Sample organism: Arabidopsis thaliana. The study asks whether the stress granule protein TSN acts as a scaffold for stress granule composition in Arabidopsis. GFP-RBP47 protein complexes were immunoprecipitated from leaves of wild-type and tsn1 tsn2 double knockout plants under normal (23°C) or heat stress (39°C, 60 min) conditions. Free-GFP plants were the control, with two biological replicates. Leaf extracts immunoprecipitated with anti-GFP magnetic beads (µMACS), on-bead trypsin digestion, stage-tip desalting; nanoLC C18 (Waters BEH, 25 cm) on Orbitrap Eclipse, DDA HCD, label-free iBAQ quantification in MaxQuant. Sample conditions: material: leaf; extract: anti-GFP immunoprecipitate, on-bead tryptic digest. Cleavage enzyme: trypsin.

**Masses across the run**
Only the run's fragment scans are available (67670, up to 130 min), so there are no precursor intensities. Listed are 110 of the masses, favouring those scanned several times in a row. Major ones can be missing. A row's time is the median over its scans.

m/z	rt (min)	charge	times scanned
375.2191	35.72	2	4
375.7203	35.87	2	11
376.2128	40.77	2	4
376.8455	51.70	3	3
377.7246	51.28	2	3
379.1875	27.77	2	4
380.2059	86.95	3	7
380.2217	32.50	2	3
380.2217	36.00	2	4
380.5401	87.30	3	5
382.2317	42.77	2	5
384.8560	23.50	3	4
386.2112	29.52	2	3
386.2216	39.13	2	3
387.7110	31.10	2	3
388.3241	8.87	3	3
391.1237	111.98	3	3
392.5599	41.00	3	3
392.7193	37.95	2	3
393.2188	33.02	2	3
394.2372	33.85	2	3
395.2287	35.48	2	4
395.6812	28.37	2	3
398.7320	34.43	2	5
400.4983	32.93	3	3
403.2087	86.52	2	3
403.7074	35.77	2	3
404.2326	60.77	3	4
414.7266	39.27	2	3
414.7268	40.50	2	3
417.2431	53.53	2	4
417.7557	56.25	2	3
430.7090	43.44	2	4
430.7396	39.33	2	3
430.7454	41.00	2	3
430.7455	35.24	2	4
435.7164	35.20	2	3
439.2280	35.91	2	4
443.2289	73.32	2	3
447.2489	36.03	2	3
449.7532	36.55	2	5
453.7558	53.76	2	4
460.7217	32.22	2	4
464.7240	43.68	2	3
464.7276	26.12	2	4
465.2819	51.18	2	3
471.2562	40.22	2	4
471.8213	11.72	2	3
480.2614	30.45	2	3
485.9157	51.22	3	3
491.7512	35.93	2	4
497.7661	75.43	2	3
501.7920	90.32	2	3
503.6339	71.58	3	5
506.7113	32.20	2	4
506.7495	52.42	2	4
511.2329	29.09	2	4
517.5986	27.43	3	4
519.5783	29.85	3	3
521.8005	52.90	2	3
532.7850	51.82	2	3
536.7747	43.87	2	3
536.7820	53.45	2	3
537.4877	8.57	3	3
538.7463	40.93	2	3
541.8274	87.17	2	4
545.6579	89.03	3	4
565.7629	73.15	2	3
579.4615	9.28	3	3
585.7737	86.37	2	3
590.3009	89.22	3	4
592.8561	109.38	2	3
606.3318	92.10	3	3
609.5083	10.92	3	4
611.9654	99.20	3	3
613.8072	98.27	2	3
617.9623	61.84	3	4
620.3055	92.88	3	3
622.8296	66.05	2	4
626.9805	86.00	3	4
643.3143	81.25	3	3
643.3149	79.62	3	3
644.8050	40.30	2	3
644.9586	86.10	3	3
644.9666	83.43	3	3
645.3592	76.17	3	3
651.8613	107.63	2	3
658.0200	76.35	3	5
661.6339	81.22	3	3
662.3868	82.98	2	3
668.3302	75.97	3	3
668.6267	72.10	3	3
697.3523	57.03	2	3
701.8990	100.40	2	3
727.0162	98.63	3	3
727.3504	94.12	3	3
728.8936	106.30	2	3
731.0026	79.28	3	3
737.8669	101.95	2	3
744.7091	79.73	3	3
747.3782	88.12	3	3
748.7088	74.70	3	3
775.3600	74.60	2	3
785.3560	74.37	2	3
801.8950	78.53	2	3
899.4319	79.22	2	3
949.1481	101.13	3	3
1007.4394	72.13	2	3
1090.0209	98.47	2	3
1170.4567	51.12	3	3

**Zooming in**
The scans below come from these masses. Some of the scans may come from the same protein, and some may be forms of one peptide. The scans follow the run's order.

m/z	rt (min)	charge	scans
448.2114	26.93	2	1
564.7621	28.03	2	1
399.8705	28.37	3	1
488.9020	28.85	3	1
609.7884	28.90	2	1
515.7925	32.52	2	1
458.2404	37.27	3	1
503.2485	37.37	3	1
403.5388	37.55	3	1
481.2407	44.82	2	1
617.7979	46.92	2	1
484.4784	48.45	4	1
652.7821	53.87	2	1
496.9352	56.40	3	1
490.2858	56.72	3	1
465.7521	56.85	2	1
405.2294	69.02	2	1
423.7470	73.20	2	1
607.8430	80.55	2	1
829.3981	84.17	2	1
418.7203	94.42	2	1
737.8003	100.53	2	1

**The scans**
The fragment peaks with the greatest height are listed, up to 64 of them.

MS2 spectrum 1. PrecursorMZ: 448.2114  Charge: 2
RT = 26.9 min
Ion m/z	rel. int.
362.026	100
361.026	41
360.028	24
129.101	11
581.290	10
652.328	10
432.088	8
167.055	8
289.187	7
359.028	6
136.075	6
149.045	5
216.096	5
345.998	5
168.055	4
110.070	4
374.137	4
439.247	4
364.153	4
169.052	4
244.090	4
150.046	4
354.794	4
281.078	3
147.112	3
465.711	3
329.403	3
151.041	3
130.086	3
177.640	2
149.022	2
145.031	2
Leading candidate: NEAYEAAK (95%)
Source protein: SART-1 family protein DOT2 (DOT2, Q9LFE0)
Matched peaks: 129.101 [y1-H2O], 130.086 [y1-NH3], 136.075 [imm Y], 147.112 [y1], 216.096 [a2], 244.090 [b2], 289.187 [y3], 581.290 [y5], 652.328 [y6]

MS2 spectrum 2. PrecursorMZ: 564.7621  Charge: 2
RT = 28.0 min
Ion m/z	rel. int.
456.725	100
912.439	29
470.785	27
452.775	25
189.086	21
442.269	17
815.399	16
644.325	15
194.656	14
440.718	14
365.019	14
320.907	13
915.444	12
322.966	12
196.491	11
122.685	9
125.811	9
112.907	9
Leading candidate: SEPGNSDTPPK (90%)
Source protein: SART-1 family protein DOT2 (DOT2, Q9LFE0)
Matched peaks: 189.086 [a2], 442.269 [y4], 456.725 [y9(2+)], 644.325 [y6], 815.399 [y8], 912.439 [y9]

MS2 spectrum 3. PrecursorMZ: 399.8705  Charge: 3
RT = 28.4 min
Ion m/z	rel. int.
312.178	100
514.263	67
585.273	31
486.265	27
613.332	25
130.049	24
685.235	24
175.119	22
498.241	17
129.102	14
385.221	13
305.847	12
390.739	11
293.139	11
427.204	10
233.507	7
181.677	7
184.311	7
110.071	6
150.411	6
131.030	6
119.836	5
Leading candidate: IRDEVSADHR (99%)
Source protein: Nucleolar complex-associated protein 3 (NOC3, F4IDJ0)
Matched peaks: 110.071 [imm H], 175.119 [y1], 293.139 [y5(2+)], 312.178 [y2], 385.221 [b3], 427.204 [y3], 486.265 [a4], 498.241 [y4], 514.263 [b4], 585.273 [y5], 613.332 [b5]

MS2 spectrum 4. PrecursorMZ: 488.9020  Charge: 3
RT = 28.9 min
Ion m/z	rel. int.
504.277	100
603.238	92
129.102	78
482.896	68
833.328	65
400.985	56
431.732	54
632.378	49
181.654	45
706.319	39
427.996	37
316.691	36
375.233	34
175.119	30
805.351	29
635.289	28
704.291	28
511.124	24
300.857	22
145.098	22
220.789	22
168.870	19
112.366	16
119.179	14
Leading candidate: SRDEDTEKEISR (99%)
Source protein: SART-1 family protein DOT2 (DOT2, Q9LFE0)
Matched peaks: 175.119 [y1], 316.691 [y5(2+)], 375.233 [y3], 431.732 [y7(2+)], 482.896 [parent-H2O(3+)], 504.277 [y4], 603.238 [b5], 632.378 [y5], 704.291 [b6], 833.328 [b7]

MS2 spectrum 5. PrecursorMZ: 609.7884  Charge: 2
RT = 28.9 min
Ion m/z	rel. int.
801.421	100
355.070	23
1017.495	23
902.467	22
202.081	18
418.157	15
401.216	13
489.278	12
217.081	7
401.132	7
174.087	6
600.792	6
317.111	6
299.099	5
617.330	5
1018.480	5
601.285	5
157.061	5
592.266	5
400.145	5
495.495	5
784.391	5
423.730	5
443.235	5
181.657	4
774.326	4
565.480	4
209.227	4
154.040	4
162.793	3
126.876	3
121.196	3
Leading candidate: NSDTPSQSVQR (99%)
Source protein: SART-1 family protein DOT2 (DOT2, Q9LFE0)
Matched peaks: 174.087 [a2], 202.081 [b2], 217.081 [int DT], 299.099 [b3-H2O], 317.111 [b3], 400.145 [b4-H2O], 401.132 [b4-NH3], 401.216 [y7(2+)], 418.157 [b4], 489.278 [y4], 617.330 [y5], 784.391 [y7-NH3], 801.421 [y7], 902.467 [y8], 1017.495 [y9]

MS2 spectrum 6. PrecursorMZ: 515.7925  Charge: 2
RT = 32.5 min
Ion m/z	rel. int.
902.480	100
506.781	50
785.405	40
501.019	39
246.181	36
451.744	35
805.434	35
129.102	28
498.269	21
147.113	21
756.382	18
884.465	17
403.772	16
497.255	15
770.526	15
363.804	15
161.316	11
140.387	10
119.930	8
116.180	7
Leading candidate: KPTTEVEVK (99%)
Source protein: Dehydrin ERD14 (ERD14, P42763)
Matched peaks: 129.102 [y1-H2O], 147.113 [y1], 246.181 [y2], 451.744 [y8(2+)], 506.781 [parent-H2O(2+)], 785.405 [b7], 805.434 [y7], 884.465 [b8], 902.480 [y8]

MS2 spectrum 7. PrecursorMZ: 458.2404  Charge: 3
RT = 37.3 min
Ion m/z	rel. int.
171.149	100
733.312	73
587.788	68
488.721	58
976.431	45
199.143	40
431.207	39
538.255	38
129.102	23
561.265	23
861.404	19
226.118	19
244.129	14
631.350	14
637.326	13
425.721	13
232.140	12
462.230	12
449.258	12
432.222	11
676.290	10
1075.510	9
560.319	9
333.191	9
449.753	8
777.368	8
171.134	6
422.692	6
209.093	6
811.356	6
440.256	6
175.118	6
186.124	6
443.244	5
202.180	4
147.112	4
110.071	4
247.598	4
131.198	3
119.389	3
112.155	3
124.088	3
Leading candidate: VVVVDKGDEAEGR (99%)
Source protein: Protein PHOX4 (PHOX4, F4JTI1)
Matched peaks: 171.149 [a2], 175.118 [y1], 186.124 [int KG], 199.143 [b2], 232.140 [y2], 244.129 [int DK], 422.692 [y8-NH3(2+)], 431.207 [y8(2+)], 432.222 [y4], 488.721 [y9(2+)], 538.255 [y10(2+)], 561.265 [y5], 587.788 [y11(2+)], 637.326 [y12(2+)], 676.290 [y6], 733.312 [y7], 861.404 [y8], 976.431 [y9], 1075.510 [y10]

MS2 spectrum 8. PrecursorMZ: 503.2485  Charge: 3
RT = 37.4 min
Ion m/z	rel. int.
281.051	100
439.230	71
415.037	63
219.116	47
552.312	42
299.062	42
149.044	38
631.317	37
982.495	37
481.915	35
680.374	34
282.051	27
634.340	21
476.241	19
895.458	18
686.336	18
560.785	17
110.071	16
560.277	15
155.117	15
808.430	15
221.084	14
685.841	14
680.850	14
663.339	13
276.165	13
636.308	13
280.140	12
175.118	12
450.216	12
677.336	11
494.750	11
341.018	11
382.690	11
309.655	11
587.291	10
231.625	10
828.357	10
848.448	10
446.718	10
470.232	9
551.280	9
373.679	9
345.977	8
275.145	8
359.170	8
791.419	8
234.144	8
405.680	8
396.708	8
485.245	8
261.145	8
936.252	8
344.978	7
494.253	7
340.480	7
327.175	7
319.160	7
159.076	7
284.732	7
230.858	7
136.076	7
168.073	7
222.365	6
Leading candidate: M(ox)VAAHSSQQIYTR (95%)
Source protein: Small ribosomal subunit protein eS25w (RPS25E, Q9T029)
Matched peaks: 110.071 [imm H], 136.076 [imm Y], 175.118 [y1], 219.116 [a2], 276.165 [y2], 280.140 [int AAH], 405.680 [b8-H2O(2+)], 439.230 [y3], 481.915 [parent-CH4SO(3+)], 551.280 [y9-H2O(2+)], 552.312 [y4], 560.277 [y9(2+)], 587.291 [y10-NH3(2+)], 631.317 [y11(2+)], 636.308 [b7-CH4SO], 663.339 [y5-NH3], 680.374 [y5], 680.850 [y12(2+)], 808.430 [y6], 828.357 [b8], 895.458 [y7], 982.495 [y8]

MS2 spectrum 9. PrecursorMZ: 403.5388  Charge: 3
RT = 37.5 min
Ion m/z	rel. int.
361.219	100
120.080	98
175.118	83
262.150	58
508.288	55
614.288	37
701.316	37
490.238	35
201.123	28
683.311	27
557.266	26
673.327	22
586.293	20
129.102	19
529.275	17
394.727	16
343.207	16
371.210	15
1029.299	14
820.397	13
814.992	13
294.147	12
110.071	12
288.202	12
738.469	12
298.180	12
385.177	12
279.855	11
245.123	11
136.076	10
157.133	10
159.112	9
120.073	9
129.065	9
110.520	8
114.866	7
Leading candidate: VRDGEGSFVSR (99%)
Source protein: DNA-directed RNA polymerase subunit (At1g75670, Q8H1F8)
Matched peaks: 120.080 [b2-NH3(2+)], 175.118 [y1], 245.123 [y2-NH3], 262.150 [y2], 343.207 [a3], 361.219 [y3], 508.288 [y4], 529.275 [a5], 557.266 [b5], 586.293 [a6], 614.288 [b6], 673.327 [a7], 683.311 [b7-H2O], 701.316 [b7], 820.397 [y8-H2O]

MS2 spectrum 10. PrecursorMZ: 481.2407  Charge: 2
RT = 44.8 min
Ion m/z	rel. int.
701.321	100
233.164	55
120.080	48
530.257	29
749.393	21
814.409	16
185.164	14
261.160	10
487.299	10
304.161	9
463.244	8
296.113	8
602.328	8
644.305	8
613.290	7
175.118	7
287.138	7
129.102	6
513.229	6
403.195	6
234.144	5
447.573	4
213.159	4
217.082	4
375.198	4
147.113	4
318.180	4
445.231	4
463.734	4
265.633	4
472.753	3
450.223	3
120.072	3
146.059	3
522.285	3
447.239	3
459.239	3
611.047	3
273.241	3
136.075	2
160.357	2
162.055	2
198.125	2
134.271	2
Leading candidate: FLGNPEER (99%)
Source protein: ISWI chromatin-remodeling complex ATPase CHR17 (CHR17, F4JY24) (or a close relative)
Matched peaks: 120.080 [imm F], 175.118 [y1], 233.164 [a2], 261.160 [b2], 265.633 [y4(2+)], 287.138 [y2-NH3], 304.161 [y2], 318.180 [b3], 513.229 [y4-NH3], 530.257 [y4], 644.305 [y5], 701.321 [y6], 814.409 [y7]

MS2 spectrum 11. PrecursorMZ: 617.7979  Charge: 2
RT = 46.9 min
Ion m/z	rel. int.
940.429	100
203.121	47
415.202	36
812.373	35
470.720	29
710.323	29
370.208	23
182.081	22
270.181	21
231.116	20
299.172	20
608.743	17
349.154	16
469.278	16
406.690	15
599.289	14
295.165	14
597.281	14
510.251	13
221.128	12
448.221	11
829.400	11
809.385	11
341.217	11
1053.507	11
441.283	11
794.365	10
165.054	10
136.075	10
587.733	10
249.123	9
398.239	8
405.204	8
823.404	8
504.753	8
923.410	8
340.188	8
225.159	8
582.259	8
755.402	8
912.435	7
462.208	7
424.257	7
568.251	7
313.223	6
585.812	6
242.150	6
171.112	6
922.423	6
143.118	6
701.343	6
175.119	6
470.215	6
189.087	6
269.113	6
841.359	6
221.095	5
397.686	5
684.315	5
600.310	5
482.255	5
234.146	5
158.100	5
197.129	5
Leading candidate: MVAAHSSQQIY (99%)
Source protein: Small ribosomal subunit protein eS25w (RPS25E, Q9T029)
Matched peaks: 136.075 [imm Y], 143.118 [int VA-CO], 171.112 [int VA], 182.081 [y1], 203.121 [a2], 231.116 [b2], 242.150 [int QI], 295.165 [y2], 370.208 [int QQI], 397.686 [b8-H2O(2+)], 406.690 [b8(2+)], 462.208 [b9-NH3(2+)], 470.720 [b9(2+)], 482.255 [a5], 510.251 [b5], 597.281 [b6], 684.315 [b7], 794.365 [b8-H2O], 812.373 [b8], 912.435 [a9], 922.423 [b9-H2O], 923.410 [b9-NH3], 940.429 [b9], 1053.507 [b10]

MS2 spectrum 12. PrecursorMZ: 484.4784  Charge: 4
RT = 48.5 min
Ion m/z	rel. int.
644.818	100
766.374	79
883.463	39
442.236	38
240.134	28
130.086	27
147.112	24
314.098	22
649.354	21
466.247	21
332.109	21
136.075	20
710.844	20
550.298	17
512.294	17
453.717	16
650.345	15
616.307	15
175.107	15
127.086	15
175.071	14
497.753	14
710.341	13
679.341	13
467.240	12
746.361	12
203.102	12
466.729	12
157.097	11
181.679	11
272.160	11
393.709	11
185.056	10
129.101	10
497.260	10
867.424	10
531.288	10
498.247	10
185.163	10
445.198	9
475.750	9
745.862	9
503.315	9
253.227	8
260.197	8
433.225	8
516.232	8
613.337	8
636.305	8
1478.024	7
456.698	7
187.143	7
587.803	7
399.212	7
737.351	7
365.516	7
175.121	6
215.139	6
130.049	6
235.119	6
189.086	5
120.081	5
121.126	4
Leading candidate: DSEIAMGGYQPHHLSHR (99%)
Source protein: Phospholipase D alpha 1 (PLDALPHA1, Q38882)
Matched peaks: 136.075 [imm Y], 175.071 [a2], 175.121 [y1], 185.056 [b2-H2O], 235.119 [int PH], 314.098 [b3-H2O], 332.109 [b3], 393.709 [y6(2+)], 399.212 [y3], 433.225 [y7-H2O(2+)], 442.236 [y7(2+)], 445.198 [b4], 497.260 [y8-H2O(2+)], 497.753 [y8-NH3(2+)], 512.294 [y4], 516.232 [b5], 587.803 [y9(2+)], 616.307 [y10(2+)], 636.305 [y11-NH3(2+)], 644.818 [y11(2+)], 649.354 [y5], 710.341 [y12(2+)], 710.844 [y12(2+)+i], 737.351 [y13-NH3(2+)], 745.862 [y13(2+)], 746.361 [y13(2+)+i], 883.463 [y7]

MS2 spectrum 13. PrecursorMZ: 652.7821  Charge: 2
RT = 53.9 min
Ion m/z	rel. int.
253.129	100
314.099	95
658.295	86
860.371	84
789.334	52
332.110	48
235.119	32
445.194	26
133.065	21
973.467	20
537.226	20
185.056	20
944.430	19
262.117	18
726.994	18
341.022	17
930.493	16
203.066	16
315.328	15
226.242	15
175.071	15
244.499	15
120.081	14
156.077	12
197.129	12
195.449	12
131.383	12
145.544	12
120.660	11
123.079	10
Relative to scan 12, the neutral mass is about 630.33 Da lighter. Shared peaks include scan 12's b3 and b4. Moved by the same mass: scan 12's y7 to 253.129 (y2 here).
Leading candidate: DSEIAMGGYQPH (99%)
Source protein: Phospholipase D alpha 1 (PLDALPHA1, Q38882)
Matched peaks: 156.077 [y1], 175.071 [a2], 185.056 [b2-H2O], 203.066 [b2], 235.119 [y2-H2O], 253.129 [y2], 314.099 [b3-H2O], 332.110 [b3], 445.194 [b4], 658.295 [y6], 789.334 [y7], 860.371 [y8], 973.467 [y9]

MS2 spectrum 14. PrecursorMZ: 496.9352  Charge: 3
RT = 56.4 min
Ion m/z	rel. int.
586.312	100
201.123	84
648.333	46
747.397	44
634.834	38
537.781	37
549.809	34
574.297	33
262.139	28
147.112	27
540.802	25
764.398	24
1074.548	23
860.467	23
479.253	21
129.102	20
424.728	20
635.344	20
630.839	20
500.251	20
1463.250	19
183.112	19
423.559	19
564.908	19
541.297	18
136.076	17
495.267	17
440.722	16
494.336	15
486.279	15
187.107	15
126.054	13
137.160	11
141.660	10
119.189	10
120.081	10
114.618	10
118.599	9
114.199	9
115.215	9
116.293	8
Leading candidate: EVIASEIVDGGGSKK (99%)
Source protein: Protein PHOX4 (PHOX4, F4JTI1)
Matched peaks: 129.102 [y1-H2O], 147.112 [y1], 201.123 [a2], 495.267 [y10(2+)], 574.297 [y12(2+)], 630.839 [y13(2+)], 648.333 [y7], 747.397 [y8], 860.467 [y9]

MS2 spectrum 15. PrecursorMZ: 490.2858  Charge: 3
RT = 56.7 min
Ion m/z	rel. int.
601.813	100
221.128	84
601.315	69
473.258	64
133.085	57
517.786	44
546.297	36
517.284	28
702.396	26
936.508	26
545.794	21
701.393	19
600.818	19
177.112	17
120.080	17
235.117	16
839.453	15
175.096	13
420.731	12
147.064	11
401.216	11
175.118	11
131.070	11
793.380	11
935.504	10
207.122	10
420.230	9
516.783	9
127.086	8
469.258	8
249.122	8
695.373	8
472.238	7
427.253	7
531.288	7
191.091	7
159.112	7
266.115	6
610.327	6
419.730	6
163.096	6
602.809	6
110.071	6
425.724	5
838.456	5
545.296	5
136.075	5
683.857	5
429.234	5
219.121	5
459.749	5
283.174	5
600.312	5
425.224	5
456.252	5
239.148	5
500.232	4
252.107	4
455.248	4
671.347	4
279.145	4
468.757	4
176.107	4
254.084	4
Leading candidate: no reliable match

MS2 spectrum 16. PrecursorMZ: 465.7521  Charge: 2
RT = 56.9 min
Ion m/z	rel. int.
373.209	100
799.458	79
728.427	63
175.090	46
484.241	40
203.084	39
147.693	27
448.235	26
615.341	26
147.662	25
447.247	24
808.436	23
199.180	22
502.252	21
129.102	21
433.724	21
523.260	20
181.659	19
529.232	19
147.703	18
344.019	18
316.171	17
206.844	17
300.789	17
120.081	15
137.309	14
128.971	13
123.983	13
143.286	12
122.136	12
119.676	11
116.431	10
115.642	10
Leading candidate: MALIEPEK (99%)
Source protein: Cullin-associated NEDD8-dissociated protein 1 (CAND1, Q8L5Y6)
Matched peaks: 129.102 [y1-H2O], 175.090 [a2], 203.084 [b2], 316.171 [b3], 373.209 [y3], 484.241 [y4-H2O], 502.252 [y4], 615.341 [y5], 728.427 [y6], 799.458 [y7]

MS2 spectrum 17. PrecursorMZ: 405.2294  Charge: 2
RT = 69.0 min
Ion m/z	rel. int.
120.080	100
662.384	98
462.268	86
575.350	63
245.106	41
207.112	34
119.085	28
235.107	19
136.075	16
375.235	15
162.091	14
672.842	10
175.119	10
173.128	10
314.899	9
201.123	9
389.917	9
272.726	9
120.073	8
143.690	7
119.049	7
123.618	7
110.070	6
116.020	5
Leading candidate: FSISLSR (95%)
Source protein: Peptide deformylase 1B, chloroplastic/mitochondrial (PDF1B, Q9FUZ2)
Matched peaks: 120.080 [imm F], 173.128 [int SI-CO], 175.119 [y1], 201.123 [int SI], 207.112 [a2], 235.107 [b2], 375.235 [y3], 462.268 [y4], 575.350 [y5], 662.384 [y6]

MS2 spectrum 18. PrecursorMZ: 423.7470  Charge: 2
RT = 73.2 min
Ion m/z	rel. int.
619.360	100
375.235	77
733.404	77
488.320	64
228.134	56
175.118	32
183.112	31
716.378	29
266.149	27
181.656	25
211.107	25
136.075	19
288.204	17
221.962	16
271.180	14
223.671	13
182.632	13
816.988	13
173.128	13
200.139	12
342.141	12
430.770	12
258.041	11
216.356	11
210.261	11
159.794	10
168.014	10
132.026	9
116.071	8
Leading candidate: LNMSIIR (99%)
Source protein: Bet1-like protein At4g14600 (At4g14600, Q8VXX9)
Matched peaks: 175.118 [y1], 200.139 [a2], 211.107 [b2-NH3], 228.134 [b2], 271.180 [y2-NH3], 288.204 [y2], 488.320 [y4], 619.360 [y5], 716.378 [y6-NH3], 733.404 [y6]

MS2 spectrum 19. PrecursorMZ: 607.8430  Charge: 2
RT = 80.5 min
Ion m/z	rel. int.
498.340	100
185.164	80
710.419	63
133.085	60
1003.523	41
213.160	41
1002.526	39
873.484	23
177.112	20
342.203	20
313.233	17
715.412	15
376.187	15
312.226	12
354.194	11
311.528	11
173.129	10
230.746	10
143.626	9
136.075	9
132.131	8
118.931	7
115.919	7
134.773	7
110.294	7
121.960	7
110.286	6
Leading candidate: IVEYPDPILR (90%)
Source protein: Peptide deformylase 1B, chloroplastic/mitochondrial (PDF1B, Q9FUZ2)
Matched peaks: 136.075 [imm Y], 185.164 [a2], 213.160 [b2], 342.203 [b3], 498.340 [y4], 710.419 [y6], 873.484 [y7], 1002.526 [y8], 1003.523 [y8+i]

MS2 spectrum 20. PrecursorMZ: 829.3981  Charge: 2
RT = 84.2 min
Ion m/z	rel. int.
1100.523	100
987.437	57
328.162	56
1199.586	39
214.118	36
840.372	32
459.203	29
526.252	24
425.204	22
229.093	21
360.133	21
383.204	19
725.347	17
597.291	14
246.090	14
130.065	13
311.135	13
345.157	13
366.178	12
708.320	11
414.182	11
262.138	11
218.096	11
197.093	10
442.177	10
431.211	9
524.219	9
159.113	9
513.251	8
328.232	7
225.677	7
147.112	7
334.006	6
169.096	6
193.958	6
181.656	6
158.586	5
Leading candidate: VNNMVLFDQATYDK (99%)
Source protein: Small ribosomal subunit protein eS25w (RPS25E, Q9T029) (or a close relative)
Matched peaks: 147.112 [y1], 197.093 [b2-NH3], 214.118 [b2], 218.096 [int NM-CO], 229.093 [int NN], 246.090 [int NM], 262.138 [y2], 311.135 [b3-NH3], 328.162 [b3], 345.157 [int NMV], 360.133 [int NNM], 425.204 [y3], 442.177 [b4-NH3], 459.203 [b4], 526.252 [y4], 597.291 [y5], 708.320 [y6-NH3], 725.347 [y6], 840.372 [y7], 987.437 [y8], 1100.523 [y9], 1199.586 [y10]

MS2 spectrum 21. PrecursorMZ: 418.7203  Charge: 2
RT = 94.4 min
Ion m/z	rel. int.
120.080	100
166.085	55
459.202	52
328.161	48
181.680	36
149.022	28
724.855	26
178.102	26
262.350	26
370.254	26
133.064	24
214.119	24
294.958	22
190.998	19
Against scan 20, this peptide measures about 821.36 Da lighter. The peaks in common include that scan's b2, b3 and b4. Shifted by that mass: that scan's y8 to 166.085 (y1 here).
Leading candidate: VNNMVLF (95%)
Source protein: Small ribosomal subunit protein eS25w (RPS25E, Q9T029) (or a close relative)
Matched peaks: 120.080 [imm F], 166.085 [y1], 214.119 [b2], 328.161 [b3], 459.202 [b4]

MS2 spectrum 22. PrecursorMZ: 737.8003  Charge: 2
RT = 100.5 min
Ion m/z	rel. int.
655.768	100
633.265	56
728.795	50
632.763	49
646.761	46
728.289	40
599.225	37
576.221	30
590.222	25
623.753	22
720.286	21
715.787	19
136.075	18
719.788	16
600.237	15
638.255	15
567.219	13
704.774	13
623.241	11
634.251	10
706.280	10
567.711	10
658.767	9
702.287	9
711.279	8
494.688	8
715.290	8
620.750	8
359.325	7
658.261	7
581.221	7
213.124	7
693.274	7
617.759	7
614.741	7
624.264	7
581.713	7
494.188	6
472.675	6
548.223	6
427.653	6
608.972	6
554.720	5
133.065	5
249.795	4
Leading candidate: no reliable match

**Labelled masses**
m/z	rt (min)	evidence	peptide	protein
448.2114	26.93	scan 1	NEAYEAAK	DOT2
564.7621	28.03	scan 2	SEPGNSDTPPK	DOT2
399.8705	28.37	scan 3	IRDEVSADHR	NOC3
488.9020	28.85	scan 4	SRDEDTEKEISR	DOT2
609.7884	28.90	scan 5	NSDTPSQSVQR	DOT2
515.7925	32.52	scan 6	KPTTEVEVK	ERD14
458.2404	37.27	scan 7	VVVVDKGDEAEGR	PHOX4
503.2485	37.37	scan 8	M(ox)VAAHSSQQIYTR	RPS25E
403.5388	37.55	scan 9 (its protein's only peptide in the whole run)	VRDGEGSFVSR	DNA-directed RNA polymerase subunit (Q8H1F8) (rests on one peptide)
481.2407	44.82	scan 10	FLGNPEER	CHR17 (or a close relative)
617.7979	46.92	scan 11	MVAAHSSQQIY	RPS25E
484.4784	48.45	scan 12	DSEIAMGGYQPHHLSHR	PLDALPHA1
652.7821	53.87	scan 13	DSEIAMGGYQPH	PLDALPHA1
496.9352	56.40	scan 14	EVIASEIVDGGGSKK	PHOX4
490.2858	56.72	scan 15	not assigned	-
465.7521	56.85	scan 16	MALIEPEK	CAND1
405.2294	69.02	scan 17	FSISLSR	PDF1B
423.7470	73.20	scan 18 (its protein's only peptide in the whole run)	LNMSIIR	At4g14600 (rests on one peptide)
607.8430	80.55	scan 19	IVEYPDPILR	PDF1B
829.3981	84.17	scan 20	VNNMVLFDQATYDK	RPS25E (or a close relative)
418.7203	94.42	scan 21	VNNMVLF	RPS25E (or a close relative)
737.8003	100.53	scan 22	not assigned	-

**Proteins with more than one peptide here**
- Scans 1, 2, 4 and 5: 4 peptides of SART-1 family protein DOT2 (DOT2, Q9LFE0). These scans cover residues 69-80, 299-306, 735-745 and 806-816 of its 820 residues.
- Scans 7 and 14: 2 peptides of Protein PHOX4 (PHOX4, F4JTI1). These scans cover residues 226-238 and 297-311 of its 782 residues.
- Scans 8, 11, 20 and 21: 4 peptides of Small ribosomal subunit protein eS25w (RPS25E, Q9T029). These scans cover residues 37-50 and 92-104 of its 108 residues. 2 of the peptides could also come from a close relative.
- Scans 12 and 13: 2 peptides of Phospholipase D alpha 1 (PLDALPHA1, Q38882). These scans cover residues 689-705 of its 810 residues.
- Scans 17 and 19: 2 peptides of Peptide deformylase 1B, chloroplastic/mitochondrial (PDF1B, Q9FUZ2). These scans cover residues 83-92 and 199-205 of its 273 residues.